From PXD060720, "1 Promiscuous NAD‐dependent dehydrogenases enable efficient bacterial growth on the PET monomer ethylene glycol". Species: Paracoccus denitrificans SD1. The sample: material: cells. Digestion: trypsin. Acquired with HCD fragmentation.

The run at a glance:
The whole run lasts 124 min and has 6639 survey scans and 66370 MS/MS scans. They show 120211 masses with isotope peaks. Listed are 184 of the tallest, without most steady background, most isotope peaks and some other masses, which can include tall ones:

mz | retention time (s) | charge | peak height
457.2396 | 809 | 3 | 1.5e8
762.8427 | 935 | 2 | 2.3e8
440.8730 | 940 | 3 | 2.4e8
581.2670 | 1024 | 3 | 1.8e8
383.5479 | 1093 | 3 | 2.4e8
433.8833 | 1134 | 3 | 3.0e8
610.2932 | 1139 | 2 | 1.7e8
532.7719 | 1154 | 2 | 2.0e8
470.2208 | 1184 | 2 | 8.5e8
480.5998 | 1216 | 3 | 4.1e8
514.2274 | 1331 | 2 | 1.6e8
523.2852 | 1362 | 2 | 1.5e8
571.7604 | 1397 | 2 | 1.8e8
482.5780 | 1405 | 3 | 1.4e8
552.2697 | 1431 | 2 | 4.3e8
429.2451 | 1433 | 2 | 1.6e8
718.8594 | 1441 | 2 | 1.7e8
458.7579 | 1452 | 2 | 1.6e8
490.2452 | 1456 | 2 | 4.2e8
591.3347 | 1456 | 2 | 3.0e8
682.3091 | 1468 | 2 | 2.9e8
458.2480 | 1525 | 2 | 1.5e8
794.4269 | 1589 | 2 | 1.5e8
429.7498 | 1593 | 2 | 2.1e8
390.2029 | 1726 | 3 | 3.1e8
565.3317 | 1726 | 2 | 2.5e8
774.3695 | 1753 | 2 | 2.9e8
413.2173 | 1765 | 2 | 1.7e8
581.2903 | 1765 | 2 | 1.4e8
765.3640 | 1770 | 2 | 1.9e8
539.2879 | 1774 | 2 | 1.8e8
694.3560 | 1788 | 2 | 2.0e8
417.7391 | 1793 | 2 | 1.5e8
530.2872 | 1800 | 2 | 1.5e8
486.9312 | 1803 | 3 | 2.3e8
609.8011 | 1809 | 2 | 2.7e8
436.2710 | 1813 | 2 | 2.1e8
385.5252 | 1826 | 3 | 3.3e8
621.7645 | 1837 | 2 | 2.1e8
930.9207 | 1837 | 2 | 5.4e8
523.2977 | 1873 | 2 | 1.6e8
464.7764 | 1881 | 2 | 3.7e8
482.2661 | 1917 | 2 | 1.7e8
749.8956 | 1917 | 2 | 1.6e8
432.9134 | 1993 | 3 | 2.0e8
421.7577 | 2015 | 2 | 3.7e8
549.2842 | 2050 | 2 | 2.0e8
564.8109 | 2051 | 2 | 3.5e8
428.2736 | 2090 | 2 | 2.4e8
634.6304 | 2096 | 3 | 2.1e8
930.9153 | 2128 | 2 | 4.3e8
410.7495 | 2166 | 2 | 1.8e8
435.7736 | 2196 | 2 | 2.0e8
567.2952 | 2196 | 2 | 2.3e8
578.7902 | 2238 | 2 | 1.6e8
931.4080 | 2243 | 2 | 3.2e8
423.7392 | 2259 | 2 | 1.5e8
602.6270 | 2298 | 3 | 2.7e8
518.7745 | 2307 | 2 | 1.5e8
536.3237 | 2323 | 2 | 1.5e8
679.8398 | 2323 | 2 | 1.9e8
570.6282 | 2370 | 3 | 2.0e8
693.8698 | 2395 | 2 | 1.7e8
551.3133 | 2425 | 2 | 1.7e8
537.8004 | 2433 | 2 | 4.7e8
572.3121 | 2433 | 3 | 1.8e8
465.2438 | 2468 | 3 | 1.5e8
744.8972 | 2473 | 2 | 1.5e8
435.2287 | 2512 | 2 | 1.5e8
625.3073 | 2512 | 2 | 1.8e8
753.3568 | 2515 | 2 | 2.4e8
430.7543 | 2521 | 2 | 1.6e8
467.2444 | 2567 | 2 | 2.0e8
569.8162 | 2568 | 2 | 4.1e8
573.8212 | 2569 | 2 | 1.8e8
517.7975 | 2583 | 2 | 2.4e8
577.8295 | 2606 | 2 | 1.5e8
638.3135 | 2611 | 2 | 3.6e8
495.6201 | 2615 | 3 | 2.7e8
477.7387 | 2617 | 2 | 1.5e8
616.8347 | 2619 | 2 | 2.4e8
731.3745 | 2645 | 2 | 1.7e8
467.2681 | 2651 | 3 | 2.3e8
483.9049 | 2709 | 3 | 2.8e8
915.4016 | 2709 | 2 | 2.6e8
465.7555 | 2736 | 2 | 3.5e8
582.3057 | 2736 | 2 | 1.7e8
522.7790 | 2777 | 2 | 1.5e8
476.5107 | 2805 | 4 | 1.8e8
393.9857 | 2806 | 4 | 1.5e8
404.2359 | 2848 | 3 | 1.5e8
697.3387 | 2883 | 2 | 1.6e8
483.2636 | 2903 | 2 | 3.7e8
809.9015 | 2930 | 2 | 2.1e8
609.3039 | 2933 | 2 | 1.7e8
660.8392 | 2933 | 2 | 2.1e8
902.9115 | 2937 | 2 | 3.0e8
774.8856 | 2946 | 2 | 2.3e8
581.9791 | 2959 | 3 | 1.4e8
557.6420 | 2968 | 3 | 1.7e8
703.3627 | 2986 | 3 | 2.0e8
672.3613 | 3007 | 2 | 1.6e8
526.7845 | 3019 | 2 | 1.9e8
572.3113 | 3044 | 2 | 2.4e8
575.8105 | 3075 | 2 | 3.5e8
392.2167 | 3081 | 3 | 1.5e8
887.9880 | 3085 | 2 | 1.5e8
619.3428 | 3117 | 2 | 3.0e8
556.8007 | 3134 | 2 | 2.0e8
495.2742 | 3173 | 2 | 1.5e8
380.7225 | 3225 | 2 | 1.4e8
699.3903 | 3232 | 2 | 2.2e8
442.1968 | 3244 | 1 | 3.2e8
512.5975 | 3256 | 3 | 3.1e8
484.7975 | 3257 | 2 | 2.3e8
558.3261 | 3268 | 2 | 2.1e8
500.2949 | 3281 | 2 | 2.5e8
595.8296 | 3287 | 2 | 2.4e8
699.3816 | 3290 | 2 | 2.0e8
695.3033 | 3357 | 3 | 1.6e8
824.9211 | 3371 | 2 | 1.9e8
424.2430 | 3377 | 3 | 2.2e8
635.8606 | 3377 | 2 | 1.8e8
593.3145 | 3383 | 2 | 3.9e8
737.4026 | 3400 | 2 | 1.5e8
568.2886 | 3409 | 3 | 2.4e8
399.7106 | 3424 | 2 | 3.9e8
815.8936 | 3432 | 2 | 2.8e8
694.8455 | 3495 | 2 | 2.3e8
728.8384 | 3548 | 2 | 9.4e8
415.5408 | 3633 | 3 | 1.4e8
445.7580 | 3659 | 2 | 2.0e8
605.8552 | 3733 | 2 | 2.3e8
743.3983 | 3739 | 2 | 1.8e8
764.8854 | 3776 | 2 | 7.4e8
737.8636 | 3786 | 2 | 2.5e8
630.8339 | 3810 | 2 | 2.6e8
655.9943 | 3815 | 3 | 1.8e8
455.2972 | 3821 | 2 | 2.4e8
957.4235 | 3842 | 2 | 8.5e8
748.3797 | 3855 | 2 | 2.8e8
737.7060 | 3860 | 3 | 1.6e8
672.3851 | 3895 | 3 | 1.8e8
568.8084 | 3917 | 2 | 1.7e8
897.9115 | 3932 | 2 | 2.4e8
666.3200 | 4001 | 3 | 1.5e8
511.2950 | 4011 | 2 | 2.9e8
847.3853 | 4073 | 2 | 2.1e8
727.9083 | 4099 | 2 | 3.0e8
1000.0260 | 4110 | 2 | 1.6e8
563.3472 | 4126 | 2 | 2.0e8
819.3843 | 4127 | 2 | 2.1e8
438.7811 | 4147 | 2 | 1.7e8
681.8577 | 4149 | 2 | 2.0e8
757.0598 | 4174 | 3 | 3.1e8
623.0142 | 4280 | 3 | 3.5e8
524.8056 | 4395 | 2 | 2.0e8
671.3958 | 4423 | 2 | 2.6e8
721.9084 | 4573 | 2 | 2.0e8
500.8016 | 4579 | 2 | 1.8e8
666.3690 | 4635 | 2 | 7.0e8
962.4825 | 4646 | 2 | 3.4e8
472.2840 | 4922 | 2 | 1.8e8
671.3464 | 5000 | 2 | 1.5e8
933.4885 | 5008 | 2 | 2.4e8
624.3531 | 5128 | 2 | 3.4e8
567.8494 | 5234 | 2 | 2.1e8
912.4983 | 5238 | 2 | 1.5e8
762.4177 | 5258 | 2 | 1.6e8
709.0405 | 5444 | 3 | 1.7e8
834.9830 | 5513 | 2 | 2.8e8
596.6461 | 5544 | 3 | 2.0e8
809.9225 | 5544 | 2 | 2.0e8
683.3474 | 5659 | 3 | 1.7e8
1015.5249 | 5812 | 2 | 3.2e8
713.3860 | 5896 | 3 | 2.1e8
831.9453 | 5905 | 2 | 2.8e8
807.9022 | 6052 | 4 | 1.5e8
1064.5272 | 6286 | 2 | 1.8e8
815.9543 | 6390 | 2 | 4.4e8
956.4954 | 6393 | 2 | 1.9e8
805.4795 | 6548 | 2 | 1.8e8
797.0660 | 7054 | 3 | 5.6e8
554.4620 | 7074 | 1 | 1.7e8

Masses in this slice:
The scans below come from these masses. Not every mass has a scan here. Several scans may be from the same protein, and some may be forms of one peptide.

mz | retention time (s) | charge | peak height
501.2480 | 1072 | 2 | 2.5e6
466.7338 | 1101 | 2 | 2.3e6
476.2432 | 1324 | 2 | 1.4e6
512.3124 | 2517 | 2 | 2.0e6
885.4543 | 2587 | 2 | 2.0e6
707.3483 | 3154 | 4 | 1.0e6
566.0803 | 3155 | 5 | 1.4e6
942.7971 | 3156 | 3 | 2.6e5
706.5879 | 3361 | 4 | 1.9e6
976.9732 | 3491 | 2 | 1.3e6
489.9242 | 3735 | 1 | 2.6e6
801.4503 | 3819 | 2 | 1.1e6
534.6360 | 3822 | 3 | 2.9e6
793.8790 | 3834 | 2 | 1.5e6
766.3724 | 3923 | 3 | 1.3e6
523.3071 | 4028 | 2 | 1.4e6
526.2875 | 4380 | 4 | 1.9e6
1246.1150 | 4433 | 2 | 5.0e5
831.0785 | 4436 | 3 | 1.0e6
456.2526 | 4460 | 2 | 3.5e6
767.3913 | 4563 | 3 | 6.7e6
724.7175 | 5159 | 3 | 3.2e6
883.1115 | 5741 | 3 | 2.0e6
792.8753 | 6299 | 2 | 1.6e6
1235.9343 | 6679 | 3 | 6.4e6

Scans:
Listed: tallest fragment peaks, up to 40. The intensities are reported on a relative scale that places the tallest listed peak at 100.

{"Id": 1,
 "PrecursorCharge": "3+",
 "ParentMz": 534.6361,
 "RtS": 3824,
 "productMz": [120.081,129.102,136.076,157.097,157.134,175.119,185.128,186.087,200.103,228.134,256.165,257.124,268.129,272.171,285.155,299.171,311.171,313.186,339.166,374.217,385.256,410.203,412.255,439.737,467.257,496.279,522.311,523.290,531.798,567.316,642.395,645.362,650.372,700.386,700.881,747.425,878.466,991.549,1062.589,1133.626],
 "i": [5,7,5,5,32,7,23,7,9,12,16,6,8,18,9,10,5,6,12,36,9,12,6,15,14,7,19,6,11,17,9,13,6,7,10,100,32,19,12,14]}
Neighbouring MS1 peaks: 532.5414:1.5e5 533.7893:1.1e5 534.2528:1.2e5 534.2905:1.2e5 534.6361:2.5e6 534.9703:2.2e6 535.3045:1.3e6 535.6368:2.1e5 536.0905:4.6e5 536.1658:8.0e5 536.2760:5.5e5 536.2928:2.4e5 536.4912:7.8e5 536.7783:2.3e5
Fragment ions: internal GV-CO (129.102), internal GV (157.097), a2+ (157.134), y1+ (175.119), b2+ (185.128), internal QG (186.087), internal AQ (200.103), internal GVA (228.134), internal AAL (256.165), internal AQG (257.124), y2+ (272.171), internal QGV (285.155), internal GVAA (299.171), b3+ (313.186), y6++ (374.217), y3+ (385.256), y7++ (439.737), y8++ (496.279), y4+ (522.311), b6-NH3+ (523.290), y9++ (531.798), y10++ (567.316), y12++ (645.362), y5+ (650.372), y13-NH3++ (700.881), y6+ (747.425), y7+ (878.466), y8+ (991.549), y9+ (1062.589), y10+ (1133.626)
First choice: LAQGVAALMPQHLPR
Reliability: 99%
Source protein: Quinone-dependent D-lactate dehydrogenase (dld, A1B668)

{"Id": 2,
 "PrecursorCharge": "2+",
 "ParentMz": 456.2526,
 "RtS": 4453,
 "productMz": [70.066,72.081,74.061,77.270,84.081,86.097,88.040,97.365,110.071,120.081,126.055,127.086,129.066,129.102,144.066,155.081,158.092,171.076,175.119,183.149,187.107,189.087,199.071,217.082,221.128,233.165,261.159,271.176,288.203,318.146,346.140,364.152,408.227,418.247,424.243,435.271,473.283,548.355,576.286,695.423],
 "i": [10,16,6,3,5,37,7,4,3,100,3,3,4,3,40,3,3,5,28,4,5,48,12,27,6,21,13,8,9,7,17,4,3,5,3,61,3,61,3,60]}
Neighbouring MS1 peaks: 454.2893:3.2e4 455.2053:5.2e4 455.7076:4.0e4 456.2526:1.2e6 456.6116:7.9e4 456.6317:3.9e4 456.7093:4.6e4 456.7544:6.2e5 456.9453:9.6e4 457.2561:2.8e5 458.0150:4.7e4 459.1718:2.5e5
Fragment ions: imm(T) (74.061), imm(L/I) (86.097), a1+ (88.040), imm(F) (120.081), y1-NH3+ (158.092), y1+ (175.119), a2+ (189.087), b2-H2O+ (199.071), b2+ (217.082), internal FL-CO (233.165), internal FL (261.159), y2-NH3+ (271.176), y2+ (288.203), b3-H2O+ (346.140), b3+ (364.152), internal FLF (408.227), y3-NH3+ (418.247), y3+ (435.271), y4+ (548.355), y5+ (695.423)
First choice: DTFLFIR
Reliability: 99%
Source protein: Quinone-dependent D-lactate dehydrogenase (dld, A1B668)

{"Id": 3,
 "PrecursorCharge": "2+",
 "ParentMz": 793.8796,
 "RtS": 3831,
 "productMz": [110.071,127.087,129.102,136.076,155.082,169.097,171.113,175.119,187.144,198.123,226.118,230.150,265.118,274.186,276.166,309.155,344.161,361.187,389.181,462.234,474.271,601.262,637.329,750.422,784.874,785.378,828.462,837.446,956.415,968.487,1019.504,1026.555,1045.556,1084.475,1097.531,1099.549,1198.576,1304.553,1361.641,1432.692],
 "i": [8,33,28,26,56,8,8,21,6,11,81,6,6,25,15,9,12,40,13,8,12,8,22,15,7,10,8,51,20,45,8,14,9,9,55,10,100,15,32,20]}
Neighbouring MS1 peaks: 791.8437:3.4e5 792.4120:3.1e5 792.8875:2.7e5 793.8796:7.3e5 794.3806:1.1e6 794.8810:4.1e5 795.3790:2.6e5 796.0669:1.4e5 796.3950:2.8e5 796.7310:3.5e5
Fragment ions: a2+ (127.087), imm(Y) (136.076), b2+ (155.082), internal PA (169.097), y1+ (175.119), a3+ (198.123), b3+ (226.118), internal YT (265.118), y2+ (274.186), a4+ (361.187), b4+ (389.181), y4+ (474.271), b6-H2O+ (601.262), y5+ (637.329), y6+ (750.422), precursor-H2O++ (784.874), precursor-H2O++ 13C (785.378), y7+ (837.446), y8+ (968.487), y9+ (1097.531), y10+ (1198.576), y11+ (1361.641)
First choice: GPAYTEMSLYAEVR
Reliability: 99%
Source protein: Quinone-dependent D-lactate dehydrogenase (dld, A1B668)

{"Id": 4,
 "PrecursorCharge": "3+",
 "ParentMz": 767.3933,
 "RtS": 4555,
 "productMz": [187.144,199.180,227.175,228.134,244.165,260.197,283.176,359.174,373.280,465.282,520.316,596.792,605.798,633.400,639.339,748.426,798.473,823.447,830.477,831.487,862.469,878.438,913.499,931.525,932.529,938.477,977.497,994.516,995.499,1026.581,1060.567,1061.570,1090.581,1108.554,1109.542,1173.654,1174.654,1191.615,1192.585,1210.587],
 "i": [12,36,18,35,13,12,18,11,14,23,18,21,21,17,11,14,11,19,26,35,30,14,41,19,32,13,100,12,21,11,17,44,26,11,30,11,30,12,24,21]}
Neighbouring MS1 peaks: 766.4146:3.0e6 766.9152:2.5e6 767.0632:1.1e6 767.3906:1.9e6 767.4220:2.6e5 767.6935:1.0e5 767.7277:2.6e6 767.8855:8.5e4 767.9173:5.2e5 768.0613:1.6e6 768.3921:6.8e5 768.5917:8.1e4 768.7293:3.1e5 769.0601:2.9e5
Fragment ions: no ion series assigned
First choice: not identified
Seems to contain ions of: IITHPNFNGNTLDNDIM[Oxidation]LIK (3+, m/z 767.06): b2+ (227.175), y2+ (260.197), y3+ (373.280), b4+ (465.282), y4+ (520.316), y5+ (633.400), y6+ (748.426), b7+ (823.447), y7+ (862.469), y8+ (977.497), b9+ (994.516), y9+ (1090.581), b10+ (1108.554)

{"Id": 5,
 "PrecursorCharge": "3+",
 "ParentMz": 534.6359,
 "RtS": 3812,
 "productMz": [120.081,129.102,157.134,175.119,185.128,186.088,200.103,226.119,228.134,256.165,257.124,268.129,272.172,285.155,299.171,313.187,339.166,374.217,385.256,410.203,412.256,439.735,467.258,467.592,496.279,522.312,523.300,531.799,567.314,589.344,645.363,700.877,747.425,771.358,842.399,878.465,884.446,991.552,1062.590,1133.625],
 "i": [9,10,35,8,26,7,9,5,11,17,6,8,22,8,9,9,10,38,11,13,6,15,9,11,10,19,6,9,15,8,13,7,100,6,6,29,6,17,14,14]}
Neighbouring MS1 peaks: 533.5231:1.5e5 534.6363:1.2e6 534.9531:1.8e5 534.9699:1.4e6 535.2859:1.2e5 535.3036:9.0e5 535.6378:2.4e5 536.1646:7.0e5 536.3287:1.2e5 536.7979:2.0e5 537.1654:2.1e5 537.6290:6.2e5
Same precursor as scan 1 and at about the same time. Recurring here: that scan's y7++, y8+, y8++, y9+, y9++, y10+, y10++ and y12++.
Fragment ions: a2+ (157.134), y1+ (175.119), b2+ (185.128), internal QG (186.088), internal AQ (200.103), internal PQ (226.119), internal GVA (228.134), internal AAL (256.165), internal AQG (257.124), y2+ (272.172), internal QGV (285.155), internal GVAA (299.171), b3+ (313.187), y6++ (374.217), y3+ (385.256), y7++ (439.735), y8++ (496.279), y4+ (522.312), y9++ (531.799), y10++ (567.314), y12++ (645.363), y13-NH3++ (700.877), y6+ (747.425), y7+ (878.465), y8+ (991.552), y9+ (1062.590), y10+ (1133.625)
First choice: LAQGVAALMPQHLPR
Reliability: 99%
Source protein: Quinone-dependent D-lactate dehydrogenase (dld, A1B668)

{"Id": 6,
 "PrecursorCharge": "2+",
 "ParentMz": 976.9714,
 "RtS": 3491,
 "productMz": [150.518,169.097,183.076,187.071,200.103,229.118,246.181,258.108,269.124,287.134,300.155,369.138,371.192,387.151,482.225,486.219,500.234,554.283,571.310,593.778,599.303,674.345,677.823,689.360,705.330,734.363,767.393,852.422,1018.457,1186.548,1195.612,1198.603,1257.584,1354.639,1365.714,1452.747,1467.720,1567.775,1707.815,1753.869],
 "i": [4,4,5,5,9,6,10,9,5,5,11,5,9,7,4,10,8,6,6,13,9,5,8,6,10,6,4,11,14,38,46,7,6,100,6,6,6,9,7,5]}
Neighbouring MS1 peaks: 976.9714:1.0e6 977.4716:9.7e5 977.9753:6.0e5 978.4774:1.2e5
Fragment ions: internal PA (169.097), internal GE (187.071), b2+ (229.118), internal EAG (258.108), b3+ (300.155), internal AGEL (371.192), internal EAGE (387.151), internal PAPTD (482.225), b5+ (486.219), a6+ (571.310), y11++ (593.778), b6+ (599.303), y13++ (677.823), y6+ (705.330), y14++ (734.363), b8+ (767.393), y9+ (1018.457), y11+ (1186.548), y12+ (1257.584), y13+ (1354.639), y14+ (1467.720)
First choice: VEAGELPAPAPTDAWASDR
Reliability: 90%
Source protein: Quinone-dependent D-lactate dehydrogenase (dld, A1B668)
Another precursor seems to contribute: AQSVDSGLPFVYGRDDVK (2+, m/z 976.99): b2+ (200.103), y2+ (246.181), b3+ (287.134), y6+ (689.360), y7+ (852.422), y10+ (1195.612), y12+ (1365.714), y13+ (1452.747), y14+ (1567.775), y16+ (1753.869)

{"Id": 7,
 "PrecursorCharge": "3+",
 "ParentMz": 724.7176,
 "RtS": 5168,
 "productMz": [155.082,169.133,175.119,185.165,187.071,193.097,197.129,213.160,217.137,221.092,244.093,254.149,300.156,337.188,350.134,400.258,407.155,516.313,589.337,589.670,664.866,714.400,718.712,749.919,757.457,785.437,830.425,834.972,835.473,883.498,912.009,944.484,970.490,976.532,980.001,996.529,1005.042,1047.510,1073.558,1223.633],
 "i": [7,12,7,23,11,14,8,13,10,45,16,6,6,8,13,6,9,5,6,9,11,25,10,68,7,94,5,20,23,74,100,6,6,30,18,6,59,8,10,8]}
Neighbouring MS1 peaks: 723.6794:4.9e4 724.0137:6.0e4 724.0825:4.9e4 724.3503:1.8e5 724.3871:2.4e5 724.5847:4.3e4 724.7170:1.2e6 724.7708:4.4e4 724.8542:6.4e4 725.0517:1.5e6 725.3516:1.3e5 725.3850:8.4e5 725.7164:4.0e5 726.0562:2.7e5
Fragment ions: internal GP (155.082), internal PV-CO (169.133), y1+ (175.119), internal LV-CO (185.165), internal GE (187.071), a2+ (193.097), internal PV (197.129), internal LV (213.160), b2+ (221.092), internal GEG (244.093), internal GPV (254.149), b3+ (350.134), b4+ (407.155), y11++ (664.866), y12++ (714.400), precursor-H2O+++ (718.712), y13++ (749.919), y14++ (785.437), y15++ (834.972), y15++ 13C (835.473), y16++ (883.498), y17++ (912.009), y18++ (976.532), y19-NH3++ (996.529), y19++ (1005.042), y9+ (1073.558)
First choice: YGEGPVAAVVRPGSLVQMWR
Reliability: 99%
Source protein: Quinone-dependent D-lactate dehydrogenase (dld, A1B668)

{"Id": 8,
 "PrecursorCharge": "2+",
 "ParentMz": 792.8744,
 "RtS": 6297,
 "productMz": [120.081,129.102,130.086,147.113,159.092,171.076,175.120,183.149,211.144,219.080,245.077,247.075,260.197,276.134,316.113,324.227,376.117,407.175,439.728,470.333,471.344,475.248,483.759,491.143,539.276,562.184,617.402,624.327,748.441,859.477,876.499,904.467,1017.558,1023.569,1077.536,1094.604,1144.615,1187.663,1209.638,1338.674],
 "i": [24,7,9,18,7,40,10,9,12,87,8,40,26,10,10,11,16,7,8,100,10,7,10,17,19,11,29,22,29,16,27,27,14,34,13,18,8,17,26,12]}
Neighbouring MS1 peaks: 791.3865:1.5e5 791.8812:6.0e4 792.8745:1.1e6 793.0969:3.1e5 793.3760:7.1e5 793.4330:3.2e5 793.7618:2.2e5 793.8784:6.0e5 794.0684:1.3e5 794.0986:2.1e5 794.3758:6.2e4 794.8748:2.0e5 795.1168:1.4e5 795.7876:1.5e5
Fragment ions: imm(F) (120.081), y1-H2O+ (129.102), y1-NH3+ (130.086), y1+ (147.113), internal PI-CO (183.149), internal PI (211.144), a2+ (219.080), internal ED (245.077), b2+ (247.075), y2+ (260.197), internal FQ (276.134), internal EDA (316.113), internal PIL (324.227), b3+ (376.117), internal FQM (407.175), y4+ (470.333), b4+ (491.143), b5+ (562.184), y5+ (617.402), y6+ (748.441), y7-NH3+ (859.477), y7+ (876.499), y8+ (1023.569), y9+ (1094.604), y10+ (1209.638), y11+ (1338.674)
First choice: DMEDAFQMFPILK
Reliability: 99%
Source protein: Amino acid/amide ABC transporter ATP-binding protein 2, HAAT family (Pden_4793, A1BBG0)
Another precursor seems to contribute: THRPLSADAQIGLLGELWMLR (3+, m/z 793.10): y1+ (175.120), y7+ (904.467), y8+ (1017.558), b10+ (1077.536), y10+ (1187.663)

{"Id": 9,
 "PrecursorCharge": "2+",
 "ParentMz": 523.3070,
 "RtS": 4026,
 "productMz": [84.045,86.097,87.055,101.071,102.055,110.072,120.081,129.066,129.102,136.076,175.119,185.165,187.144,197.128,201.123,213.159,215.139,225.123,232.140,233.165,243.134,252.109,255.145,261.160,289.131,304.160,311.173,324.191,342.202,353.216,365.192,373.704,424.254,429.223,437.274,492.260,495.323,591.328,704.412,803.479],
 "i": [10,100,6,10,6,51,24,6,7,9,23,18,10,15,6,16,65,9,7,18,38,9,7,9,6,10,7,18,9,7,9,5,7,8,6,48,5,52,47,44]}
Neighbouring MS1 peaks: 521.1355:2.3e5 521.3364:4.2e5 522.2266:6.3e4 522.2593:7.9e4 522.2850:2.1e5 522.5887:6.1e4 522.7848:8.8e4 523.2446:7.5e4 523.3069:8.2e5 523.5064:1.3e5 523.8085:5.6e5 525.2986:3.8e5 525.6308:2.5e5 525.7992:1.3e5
Fragment ions: imm(E-H2O) (84.045), imm(L/I) (86.097), a1+ (102.055), y1+ (175.119), internal IV-CO (185.165), internal IV (213.159), a2+ (215.139), b2-H2O+ (225.123), b2+ (243.134), y2-NH3+ (289.131), b3-H2O+ (324.191), b3+ (342.202), b4-H2O+ (437.274), y4+ (492.260), y5+ (591.328), y6+ (704.412), y7+ (803.479)
First choice: EIVLVSVMR
Reliability: 99%
Source protein: Quinone-dependent D-lactate dehydrogenase (dld, A1B668)

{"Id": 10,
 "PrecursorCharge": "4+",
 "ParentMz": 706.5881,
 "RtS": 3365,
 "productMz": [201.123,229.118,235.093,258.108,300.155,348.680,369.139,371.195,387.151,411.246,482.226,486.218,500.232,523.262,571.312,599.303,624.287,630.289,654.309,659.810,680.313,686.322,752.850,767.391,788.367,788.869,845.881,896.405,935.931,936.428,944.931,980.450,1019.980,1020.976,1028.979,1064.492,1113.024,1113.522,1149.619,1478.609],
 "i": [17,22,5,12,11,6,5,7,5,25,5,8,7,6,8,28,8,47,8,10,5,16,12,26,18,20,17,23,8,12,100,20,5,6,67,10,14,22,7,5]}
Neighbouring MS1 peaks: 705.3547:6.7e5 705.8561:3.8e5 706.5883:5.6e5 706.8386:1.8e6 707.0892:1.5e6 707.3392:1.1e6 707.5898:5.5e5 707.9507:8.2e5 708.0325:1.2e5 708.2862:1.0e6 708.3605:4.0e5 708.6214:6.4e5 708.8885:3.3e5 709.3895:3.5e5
Against scan 6, the neutral mass is about 870.40 Da heavier. The peaks in common include scan 6's b2+, b3+, b5+, b6+ and b8+. Moved by the same mass, divided by the ion's charge: that scan's y11++ to 1028.979 (y18++ here), y13++ to 1113.024 (y20++ here).
Fragment ions: a2+ (201.123), b2+ (229.118), internal EAG (258.108), b3+ (300.155), internal AGEL (371.195), internal EAGE (387.151), y3+ (411.246), internal PAPTD (482.226), b5+ (486.218), y8++ (523.262), a6+ (571.312), b6+ (599.303), y10++ (624.287), y16+++ (630.289), y11++ (659.810), y18+++ (686.322), y12++ (752.850), b8+ (767.391), y13++ (788.367), y13++ 13C (788.869), y14++ (845.881), y15++ (896.405), y16-H2O++ (935.931), y16-H2O++ 13C (936.428), y16++ (944.931), y17++ (980.450), y18-H2O++ (1019.980), y18++ (1028.979), y19++ (1064.492), y20++ (1113.024), y20++ 13C (1113.522)
First choice: VEAGELPAPAPTDAWASDREYADHVR
Reliability: 99%
Source protein: Quinone-dependent D-lactate dehydrogenase (dld, A1B668)

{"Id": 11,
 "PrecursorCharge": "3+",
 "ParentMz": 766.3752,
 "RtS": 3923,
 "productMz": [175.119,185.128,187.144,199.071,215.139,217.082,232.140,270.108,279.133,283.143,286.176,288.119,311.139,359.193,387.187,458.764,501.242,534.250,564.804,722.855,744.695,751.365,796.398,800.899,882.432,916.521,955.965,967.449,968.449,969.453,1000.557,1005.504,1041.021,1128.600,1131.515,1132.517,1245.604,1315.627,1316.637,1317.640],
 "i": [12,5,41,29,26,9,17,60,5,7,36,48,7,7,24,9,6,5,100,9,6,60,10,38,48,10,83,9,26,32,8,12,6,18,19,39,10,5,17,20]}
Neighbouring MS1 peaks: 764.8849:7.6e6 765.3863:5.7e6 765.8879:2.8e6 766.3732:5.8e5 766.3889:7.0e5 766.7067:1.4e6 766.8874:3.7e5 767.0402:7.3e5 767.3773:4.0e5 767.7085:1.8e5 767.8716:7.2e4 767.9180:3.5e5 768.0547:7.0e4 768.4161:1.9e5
Fragment ions: y1+ (175.119), internal LT-CO (187.144), b2-H2O+ (199.071), internal LT (215.139), b2+ (217.082), b3-H2O+ (270.108), internal FY-CO (283.143), b3+ (288.119), internal FY (311.139), a4+ (359.193), b4+ (387.187), y7++ (458.764), b5+ (534.250), y9++ (564.804), y12++ (722.855), y13++ (751.365), y14++ (800.899), y15++ (882.432), y7+ (916.521), y16++ (955.965), y17++ (1005.504), y18++ (1041.021), y9+ (1128.600)
First choice: DTAVFYVGSNDPDELTEIRR
Reliability: 99%
Source protein: Quinone-dependent D-lactate dehydrogenase (dld, A1B668)

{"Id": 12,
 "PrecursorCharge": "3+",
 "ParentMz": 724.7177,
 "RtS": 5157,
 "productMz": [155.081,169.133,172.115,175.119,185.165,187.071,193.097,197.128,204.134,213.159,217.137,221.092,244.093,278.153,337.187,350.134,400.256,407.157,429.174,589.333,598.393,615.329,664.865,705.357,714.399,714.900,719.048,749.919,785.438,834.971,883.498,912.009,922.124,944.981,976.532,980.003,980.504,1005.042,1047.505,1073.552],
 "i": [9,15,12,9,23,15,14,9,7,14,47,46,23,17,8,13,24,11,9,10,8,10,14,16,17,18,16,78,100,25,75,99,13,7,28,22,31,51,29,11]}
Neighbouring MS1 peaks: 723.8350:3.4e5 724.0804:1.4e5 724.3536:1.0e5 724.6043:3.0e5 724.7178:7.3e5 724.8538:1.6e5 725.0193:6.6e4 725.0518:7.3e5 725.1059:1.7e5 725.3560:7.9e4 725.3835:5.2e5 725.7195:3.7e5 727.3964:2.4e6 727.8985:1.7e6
Same precursor as scan 7 and at about the same time. The peaks in common include that scan's y12++, y13++, y14++, y15++, y16++, y17++, y18++ and y19++.
Fragment ions: internal GP (155.081), internal PV-CO (169.133), y1+ (175.119), internal LV-CO (185.165), internal GE (187.071), a2+ (193.097), internal PV (197.128), internal LV (213.159), b2+ (221.092), internal GEG (244.093), b3+ (350.134), b4+ (407.157), y10++ (615.329), y11++ (664.865), y12++ (714.399), y12++ 13C (714.900), precursor-NH3+++ (719.048), y13++ (749.919), y14++ (785.438), y15++ (834.971), y16++ (883.498), y17++ (912.009), y18++ (976.532), y19++ (1005.042), y9+ (1073.552)
First choice: YGEGPVAAVVRPGSLVQMWR
Reliability: 99%
Source protein: Quinone-dependent D-lactate dehydrogenase (dld, A1B668)

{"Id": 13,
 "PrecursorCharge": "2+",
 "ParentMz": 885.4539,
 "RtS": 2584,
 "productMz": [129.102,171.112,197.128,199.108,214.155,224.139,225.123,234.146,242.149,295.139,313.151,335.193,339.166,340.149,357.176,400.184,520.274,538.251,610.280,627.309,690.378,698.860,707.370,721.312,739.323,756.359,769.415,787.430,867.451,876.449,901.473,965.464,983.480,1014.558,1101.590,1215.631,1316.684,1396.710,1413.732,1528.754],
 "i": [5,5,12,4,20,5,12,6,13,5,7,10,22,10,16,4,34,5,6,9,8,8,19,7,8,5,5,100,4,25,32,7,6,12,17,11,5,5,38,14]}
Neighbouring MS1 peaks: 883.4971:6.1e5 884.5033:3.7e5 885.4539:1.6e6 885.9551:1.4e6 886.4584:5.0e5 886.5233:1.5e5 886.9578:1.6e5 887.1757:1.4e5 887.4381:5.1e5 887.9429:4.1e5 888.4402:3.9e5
Fragment ions: y1-H2O+ (129.102), internal GI (171.112), internal PT (199.108), a2+ (214.155), b2-H2O+ (224.139), b2-NH3+ (225.123), y2+ (234.146), b2+ (242.149), internal PTN-H2O (295.139), internal PTN (313.151), y3+ (335.193), b3-H2O+ (339.166), b3-NH3+ (340.149), b3+ (357.176), internal PTNS (400.184), y5+ (520.274), b5-NH3+ (538.251), internal PTNSLN (627.309), y7+ (690.378), y14-NH3++ (698.860), y14++ (707.370), b7-NH3+ (739.323), b7+ (756.359), y8-H2O+ (769.415), y8+ (787.430), precursor-H2O++ (876.449), y9+ (901.473), b9-H2O+ (965.464), b9+ (983.480), y10+ (1014.558), y11+ (1101.590), y12+ (1215.631), y13+ (1316.684), y14-NH3+ (1396.710), y14+ (1413.732), y15+ (1528.754)
First choice: QLDPTNSLNPGIGQTSK
Reliability: 99%
Source protein: Quinone-dependent D-lactate dehydrogenase (dld, A1B668)

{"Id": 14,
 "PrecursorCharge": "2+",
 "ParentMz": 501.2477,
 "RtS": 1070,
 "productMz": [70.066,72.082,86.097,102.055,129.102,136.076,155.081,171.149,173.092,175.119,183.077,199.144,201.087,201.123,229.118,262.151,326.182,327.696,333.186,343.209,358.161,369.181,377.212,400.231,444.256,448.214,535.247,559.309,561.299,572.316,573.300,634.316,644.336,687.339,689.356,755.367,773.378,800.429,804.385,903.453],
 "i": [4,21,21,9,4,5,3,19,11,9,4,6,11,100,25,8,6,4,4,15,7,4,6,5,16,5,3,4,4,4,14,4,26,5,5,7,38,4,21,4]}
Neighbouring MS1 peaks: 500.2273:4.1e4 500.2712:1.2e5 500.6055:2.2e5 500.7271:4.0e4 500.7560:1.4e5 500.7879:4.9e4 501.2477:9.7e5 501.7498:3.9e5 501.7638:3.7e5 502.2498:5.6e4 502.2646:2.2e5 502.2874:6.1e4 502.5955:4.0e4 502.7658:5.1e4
Fragment ions: imm(P) (70.066), imm(L/I) (86.097), imm(E) (102.055), internal EA-CO (173.092), y1+ (175.119), internal EA-H2O (183.077), internal EA (201.087), a2+ (201.123), b2+ (229.118), y3-NH3+ (326.182), y3+ (343.209), b3+ (358.161), y4+ (444.256), y5+ (573.300), y6+ (644.336), y7-H2O+ (755.367), y7+ (773.378)
First choice: DIEAETPAR
Reliability: 99%
Source protein: Quinone-dependent D-lactate dehydrogenase (dld, A1B668)
Another precursor seems to contribute: VVDQIDTGR (2+, m/z 501.76): b2+ (199.144), y3+ (333.186), y4+ (448.214), y5+ (561.299), y6+ (689.356), y7+ (804.385), y8+ (903.453)

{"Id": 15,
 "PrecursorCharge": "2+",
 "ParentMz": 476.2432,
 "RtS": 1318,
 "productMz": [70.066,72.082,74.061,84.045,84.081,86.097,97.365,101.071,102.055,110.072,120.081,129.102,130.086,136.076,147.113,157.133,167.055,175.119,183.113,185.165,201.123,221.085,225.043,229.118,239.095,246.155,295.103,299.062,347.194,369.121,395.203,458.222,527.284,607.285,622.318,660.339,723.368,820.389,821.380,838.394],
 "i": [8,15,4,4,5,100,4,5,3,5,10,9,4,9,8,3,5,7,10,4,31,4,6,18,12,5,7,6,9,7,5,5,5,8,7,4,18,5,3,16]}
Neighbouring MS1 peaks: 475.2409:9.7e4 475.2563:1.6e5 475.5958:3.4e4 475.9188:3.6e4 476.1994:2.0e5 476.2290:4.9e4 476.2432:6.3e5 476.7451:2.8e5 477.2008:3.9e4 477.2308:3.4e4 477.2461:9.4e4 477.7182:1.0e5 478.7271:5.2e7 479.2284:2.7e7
Fragment ions: imm(T) (74.061), imm(E-H2O) (84.045), imm(K-NH3) (84.081), imm(L/I) (86.097), imm(Q) (101.071), imm(E) (102.055), imm(F) (120.081), y1-H2O+ (129.102), y1-NH3+ (130.086), y1+ (147.113), a2+ (201.123), b2+ (229.118), y3+ (347.194), y4-NH3+ (458.222), y5+ (622.318), y6+ (723.368), y7-H2O+ (820.389), y7+ (838.394)
First choice: LDTFQAEK
Reliability: 99%
Source protein: Quinone-dependent D-lactate dehydrogenase (dld, A1B668)

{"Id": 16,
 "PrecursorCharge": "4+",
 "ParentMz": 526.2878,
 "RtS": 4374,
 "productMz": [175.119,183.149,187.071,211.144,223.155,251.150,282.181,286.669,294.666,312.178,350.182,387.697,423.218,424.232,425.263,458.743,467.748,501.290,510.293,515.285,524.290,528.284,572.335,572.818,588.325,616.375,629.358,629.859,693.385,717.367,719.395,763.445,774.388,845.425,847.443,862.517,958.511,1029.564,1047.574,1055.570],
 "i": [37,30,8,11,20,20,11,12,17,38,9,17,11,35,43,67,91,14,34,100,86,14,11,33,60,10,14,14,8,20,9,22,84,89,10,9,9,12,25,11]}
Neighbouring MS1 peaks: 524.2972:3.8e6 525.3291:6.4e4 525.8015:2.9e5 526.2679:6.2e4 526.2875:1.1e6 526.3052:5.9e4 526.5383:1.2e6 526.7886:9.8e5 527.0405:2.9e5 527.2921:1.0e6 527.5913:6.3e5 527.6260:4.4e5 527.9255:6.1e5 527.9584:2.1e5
Fragment ions: y1+ (175.119), internal LP-CO (183.149), internal GE (187.071), internal LP (211.144), a2+ (223.155), b2+ (251.150), internal PIA (282.181), b5++ (286.669), y4++ (294.666), y2+ (312.178), y5-H2O++ (350.182), y6++ (387.697), y7++ (423.218), b7++ (424.232), y3+ (425.263), b8-H2O++ (458.743), b8++ (467.748), b9-H2O++ (515.285), b9++ (524.290), y9++ (528.284), b5+ (572.335), b10++ (572.818), y4+ (588.325), b11++ (629.358), b11++ 13C (629.859), b13++ (693.385), y5+ (717.367), b6+ (719.395), y6+ (774.388), y7+ (845.425), y8+ (958.511), b9-H2O+ (1029.564), b9+ (1047.574), y9+ (1055.570)
First choice: HILAHFQSLPIAGEYIHR
Reliability: 99%
Source protein: Quinone-dependent D-lactate dehydrogenase (dld, A1B668)

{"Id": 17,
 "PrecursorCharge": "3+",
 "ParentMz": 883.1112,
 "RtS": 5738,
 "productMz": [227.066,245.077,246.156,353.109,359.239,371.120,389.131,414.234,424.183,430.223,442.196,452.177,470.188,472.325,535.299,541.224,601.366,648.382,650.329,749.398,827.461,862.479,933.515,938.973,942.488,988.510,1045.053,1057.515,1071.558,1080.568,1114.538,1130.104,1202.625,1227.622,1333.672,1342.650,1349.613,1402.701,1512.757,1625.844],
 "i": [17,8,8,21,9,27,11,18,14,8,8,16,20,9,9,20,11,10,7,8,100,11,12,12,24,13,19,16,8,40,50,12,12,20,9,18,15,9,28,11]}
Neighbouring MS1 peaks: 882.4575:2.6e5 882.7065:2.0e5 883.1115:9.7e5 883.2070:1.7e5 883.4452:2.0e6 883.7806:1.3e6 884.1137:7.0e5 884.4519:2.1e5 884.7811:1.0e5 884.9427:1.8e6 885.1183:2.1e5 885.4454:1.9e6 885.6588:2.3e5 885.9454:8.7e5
Fragment ions: b2-H2O+ (227.066), b2+ (245.077), y2+ (246.156), y3+ (359.239), b4-H2O+ (371.120), b4+ (389.131), y7++ (414.234), b5-H2O+ (470.188), y4+ (472.325), b6-H2O+ (541.224), y5+ (601.366), y7+ (827.461), y17++ (938.973), y8+ (942.488), y18++ (988.510), y19++ (1045.053), y9+ (1057.515), y20-H2O++ (1071.558), y20++ (1080.568), y10+ (1114.538), y21++ (1130.104), y11+ (1227.622), y12+ (1342.650), b14-H2O+ (1402.701), y14+ (1512.757), y15+ (1625.844)
First choice: EDGSVALVNHLGLDLGDDPEEILAR
Reliability: 99%
Source protein: Quinone-dependent D-lactate dehydrogenase (dld, A1B668)

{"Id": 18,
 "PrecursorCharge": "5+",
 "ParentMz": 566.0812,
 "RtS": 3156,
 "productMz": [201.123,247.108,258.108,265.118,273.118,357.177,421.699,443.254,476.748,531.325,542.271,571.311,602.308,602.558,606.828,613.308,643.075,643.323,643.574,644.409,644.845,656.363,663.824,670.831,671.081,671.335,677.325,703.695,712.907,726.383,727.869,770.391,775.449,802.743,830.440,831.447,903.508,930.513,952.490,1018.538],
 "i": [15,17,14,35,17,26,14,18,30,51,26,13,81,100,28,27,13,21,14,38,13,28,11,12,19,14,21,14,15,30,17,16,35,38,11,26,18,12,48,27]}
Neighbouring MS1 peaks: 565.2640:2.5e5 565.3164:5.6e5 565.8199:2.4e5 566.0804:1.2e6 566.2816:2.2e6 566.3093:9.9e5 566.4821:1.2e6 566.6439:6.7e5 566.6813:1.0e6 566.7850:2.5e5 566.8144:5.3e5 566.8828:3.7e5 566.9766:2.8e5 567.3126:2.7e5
Fragment ions: b3+ (258.108), y8++ (476.748), y4+ (542.271), y5+ (613.308), y11++ (644.845), y18+++ (703.695), y6+ (726.383), y20+++ (770.391), y21+++ (802.743), y8+ (952.490)
First choice: GAEYPAEHNVGHLYHAKPELAGFYR
Reliability: 90%
Source protein: Quinone-dependent D-lactate dehydrogenase (dld, A1B668)
Another precursor seems to contribute: IDQMISGIVR (2+, m/z 566.31): b3+ (357.177), y5+ (531.325), y6+ (644.409), y7+ (775.449), y8+ (903.508), y9+ (1018.538)

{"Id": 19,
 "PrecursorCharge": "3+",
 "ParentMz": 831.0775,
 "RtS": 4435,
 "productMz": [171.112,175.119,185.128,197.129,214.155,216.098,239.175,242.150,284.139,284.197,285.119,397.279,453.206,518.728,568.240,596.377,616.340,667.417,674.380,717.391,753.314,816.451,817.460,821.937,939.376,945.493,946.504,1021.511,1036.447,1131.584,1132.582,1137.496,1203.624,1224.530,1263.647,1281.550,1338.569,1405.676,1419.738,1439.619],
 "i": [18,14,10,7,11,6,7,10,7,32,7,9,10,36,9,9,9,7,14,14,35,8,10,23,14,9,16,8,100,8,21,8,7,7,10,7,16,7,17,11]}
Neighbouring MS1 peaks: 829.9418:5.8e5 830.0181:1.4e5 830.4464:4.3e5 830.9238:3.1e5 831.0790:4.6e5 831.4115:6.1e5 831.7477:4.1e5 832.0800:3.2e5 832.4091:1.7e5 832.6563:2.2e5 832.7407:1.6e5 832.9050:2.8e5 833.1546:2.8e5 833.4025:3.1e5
Fragment ions: b2+ (171.112), y1+ (175.119), internal LQ-CO (214.155), internal NT (216.098), internal LQ (242.150), internal PW (284.139), b3+ (284.197), b4+ (397.279), y3+ (453.206), y8++ (518.728), y4+ (568.240), b6+ (596.377), b7+ (667.417), y6+ (753.314), y8+ (1036.447), y9+ (1137.496), y10+ (1224.530), y11+ (1281.550), y12+ (1338.569), y13+ (1439.619)
First choice: AVILQAANTGLTGGSTPWGQDYDR
Reliability: 99%
Source protein: Quinone-dependent D-lactate dehydrogenase (dld, A1B668)

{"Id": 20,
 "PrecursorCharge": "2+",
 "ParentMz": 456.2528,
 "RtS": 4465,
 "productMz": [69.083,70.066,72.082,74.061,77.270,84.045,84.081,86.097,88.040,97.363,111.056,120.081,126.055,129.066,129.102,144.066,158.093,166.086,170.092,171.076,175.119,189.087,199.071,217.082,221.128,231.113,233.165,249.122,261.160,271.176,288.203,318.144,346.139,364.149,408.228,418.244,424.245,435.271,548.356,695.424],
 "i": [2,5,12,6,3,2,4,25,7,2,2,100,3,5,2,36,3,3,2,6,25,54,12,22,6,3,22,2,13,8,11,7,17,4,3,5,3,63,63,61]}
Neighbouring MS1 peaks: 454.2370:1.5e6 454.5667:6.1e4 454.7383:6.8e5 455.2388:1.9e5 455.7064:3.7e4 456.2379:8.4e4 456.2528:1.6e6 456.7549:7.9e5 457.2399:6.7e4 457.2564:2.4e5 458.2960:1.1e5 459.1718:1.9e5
Same precursor as scan 2 and at about the same time. Shared peaks include that scan's b2+, b3+, y1+, y2+, y3+, y4+ and y5+.
Fragment ions: imm(T) (74.061), imm(L/I) (86.097), a1+ (88.040), imm(F) (120.081), y1-NH3+ (158.093), y1+ (175.119), a2+ (189.087), b2-H2O+ (199.071), b2+ (217.082), internal TF-CO (221.128), internal TF-H2O (231.113), internal FL-CO (233.165), internal TF (249.122), internal FL (261.160), y2-NH3+ (271.176), y2+ (288.203), b3-H2O+ (346.139), b3+ (364.149), internal FLF (408.228), y3-NH3+ (418.244), y3+ (435.271), y4+ (548.356), y5+ (695.424)
First choice: DTFLFIR
Reliability: 99%
Source protein: Quinone-dependent D-lactate dehydrogenase (dld, A1B668)

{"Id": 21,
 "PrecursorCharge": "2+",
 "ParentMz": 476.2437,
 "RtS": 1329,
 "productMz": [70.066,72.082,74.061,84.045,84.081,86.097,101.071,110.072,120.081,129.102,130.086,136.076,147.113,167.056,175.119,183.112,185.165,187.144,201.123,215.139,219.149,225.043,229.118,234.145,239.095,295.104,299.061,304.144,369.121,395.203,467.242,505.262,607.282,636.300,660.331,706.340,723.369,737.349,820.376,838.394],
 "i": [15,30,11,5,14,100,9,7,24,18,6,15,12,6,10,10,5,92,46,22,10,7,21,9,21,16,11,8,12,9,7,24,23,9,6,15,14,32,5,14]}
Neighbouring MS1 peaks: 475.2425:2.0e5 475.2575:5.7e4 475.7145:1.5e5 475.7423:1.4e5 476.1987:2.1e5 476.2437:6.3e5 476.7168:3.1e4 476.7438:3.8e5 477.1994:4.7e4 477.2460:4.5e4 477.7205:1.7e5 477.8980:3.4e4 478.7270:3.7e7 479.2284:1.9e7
The same precursor as scan 15 and at about the same time. The peaks in common include that scan's b2+, y1+, y6+ and y7+.
Fragment ions: imm(T) (74.061), imm(E-H2O) (84.045), imm(K-NH3) (84.081), imm(L/I) (86.097), imm(Q) (101.071), imm(F) (120.081), y1-H2O+ (129.102), y1-NH3+ (130.086), y1+ (147.113), a2+ (201.123), b2+ (229.118), precursor-H2O++ (467.242), y6-NH3+ (706.340), y6+ (723.369), y7-H2O+ (820.376), y7+ (838.394)
First choice: LDTFQAEK
Reliability: 90%
Source protein: Quinone-dependent D-lactate dehydrogenase (dld, A1B668)

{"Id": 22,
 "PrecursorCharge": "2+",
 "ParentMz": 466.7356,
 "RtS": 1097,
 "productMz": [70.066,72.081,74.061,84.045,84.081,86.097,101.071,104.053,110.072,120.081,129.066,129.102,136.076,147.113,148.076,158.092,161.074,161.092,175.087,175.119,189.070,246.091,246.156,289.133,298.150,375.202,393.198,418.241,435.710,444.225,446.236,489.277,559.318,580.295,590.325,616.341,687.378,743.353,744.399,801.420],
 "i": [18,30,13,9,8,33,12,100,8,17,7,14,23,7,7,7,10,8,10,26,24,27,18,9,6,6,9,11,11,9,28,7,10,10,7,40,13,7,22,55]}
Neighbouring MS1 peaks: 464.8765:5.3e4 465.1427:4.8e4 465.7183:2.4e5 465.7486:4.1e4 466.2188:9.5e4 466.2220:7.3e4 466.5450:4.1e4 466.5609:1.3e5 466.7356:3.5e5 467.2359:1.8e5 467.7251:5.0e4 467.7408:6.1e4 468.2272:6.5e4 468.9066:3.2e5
Fragment ions: imm(E-H2O) (84.045), imm(L/I) (86.097), internal GA-CO (101.071), imm(M) (104.053), internal GA (129.066), y1-NH3+ (158.092), a2+ (161.074), y1+ (175.119), b2+ (189.070), b3+ (246.091), y2+ (246.156), y3+ (375.202), y4+ (446.236), y5+ (559.318), y6+ (616.341), y7+ (687.378), y8+ (744.399), y9+ (801.420)
First choice: MGGAGIAEAR
Reliability: 99%
Source protein: Quinone-dependent D-lactate dehydrogenase (dld, A1B668)

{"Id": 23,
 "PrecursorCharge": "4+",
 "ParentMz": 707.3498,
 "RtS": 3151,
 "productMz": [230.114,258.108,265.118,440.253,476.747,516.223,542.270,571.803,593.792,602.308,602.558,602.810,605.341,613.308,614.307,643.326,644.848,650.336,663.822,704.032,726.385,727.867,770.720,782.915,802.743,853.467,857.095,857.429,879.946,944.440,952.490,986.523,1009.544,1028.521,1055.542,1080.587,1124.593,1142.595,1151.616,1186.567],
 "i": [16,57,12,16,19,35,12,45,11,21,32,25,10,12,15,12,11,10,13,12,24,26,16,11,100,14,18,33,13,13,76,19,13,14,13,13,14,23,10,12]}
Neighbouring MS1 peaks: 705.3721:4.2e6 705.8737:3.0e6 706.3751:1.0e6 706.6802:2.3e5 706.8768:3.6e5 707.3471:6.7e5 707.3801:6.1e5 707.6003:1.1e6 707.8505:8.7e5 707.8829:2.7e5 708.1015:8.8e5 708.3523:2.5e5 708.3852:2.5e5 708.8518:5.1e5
Same neutral mass as scan 18, in a different charge state and at about the same time. The peaks in common include that scan's b3+, y4+, y5+, y6+, y8+, y8++, y11++ and y21+++.
Fragment ions: a3+ (230.114), b3+ (258.108), y8++ (476.747), y4+ (542.270), y5+ (613.308), y11++ (644.848), y6+ (726.385), y13++ (782.915), y21+++ (802.743), y22+++ (857.095), y22+++ 13C (857.429), y15++ (879.946), y8+ (952.490), y17++ (986.523), y9+ (1080.587), y10+ (1151.616)
First choice: GAEYPAEHNVGHLYHAKPELAGFYR
Reliability: 99%
Source protein: Quinone-dependent D-lactate dehydrogenase (dld, A1B668)

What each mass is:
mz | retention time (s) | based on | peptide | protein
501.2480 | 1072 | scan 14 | DIEAETPAR | dld
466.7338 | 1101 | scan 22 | MGGAGIAEAR | dld
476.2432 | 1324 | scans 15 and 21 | LDTFQAEK | dld
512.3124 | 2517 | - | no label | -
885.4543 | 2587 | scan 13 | QLDPTNSLNPGIGQTSK | dld
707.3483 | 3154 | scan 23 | GAEYPAEHNVGHLYHAKPELAGFYR | dld
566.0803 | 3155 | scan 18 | GAEYPAEHNVGHLYHAKPELAGFYR | dld
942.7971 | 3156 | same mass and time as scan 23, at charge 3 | GAEYPAEHNVGHLYHAKPELAGFYR | dld
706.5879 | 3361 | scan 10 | VEAGELPAPAPTDAWASDREYADHVR | dld
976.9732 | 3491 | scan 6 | VEAGELPAPAPTDAWASDR | dld
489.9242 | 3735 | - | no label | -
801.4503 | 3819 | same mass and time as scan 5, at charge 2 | LAQGVAALMPQHLPR | dld
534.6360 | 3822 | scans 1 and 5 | LAQGVAALMPQHLPR | dld
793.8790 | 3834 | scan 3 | GPAYTEMSLYAEVR | dld
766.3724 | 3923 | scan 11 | DTAVFYVGSNDPDELTEIRR | dld
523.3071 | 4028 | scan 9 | EIVLVSVMR | dld
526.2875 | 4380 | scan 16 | HILAHFQSLPIAGEYIHR | dld
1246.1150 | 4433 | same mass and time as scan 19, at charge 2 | AVILQAANTGLTGGSTPWGQDYDR | dld
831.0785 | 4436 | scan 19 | AVILQAANTGLTGGSTPWGQDYDR | dld
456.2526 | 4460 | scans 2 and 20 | DTFLFIR | dld
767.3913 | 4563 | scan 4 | no label | -
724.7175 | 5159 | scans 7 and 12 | YGEGPVAAVVRPGSLVQMWR | dld
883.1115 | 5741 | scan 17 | EDGSVALVNHLGLDLGDDPEEILAR | dld
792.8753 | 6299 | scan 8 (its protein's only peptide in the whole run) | DMEDAFQMFPILK | Amino acid/amide ABC transporter ATP-binding protein 2, HAAT family (A1BBG0) (rests on one peptide)
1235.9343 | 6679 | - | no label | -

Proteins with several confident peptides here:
- Scans 1, 2, 3, 5, 6, 7, 9, 10, 11, 12, 13, 14, 15, 16, 17, 18, 19, 20, 21, 22 and 23: 16 peptides of Quinone-dependent D-lactate dehydrogenase (dld, A1B668). These scans cover residues 45-64, 75-107, 171-244, 269-314, 326-332, 366-380, 397-406 and 523-564 of its 569 residues.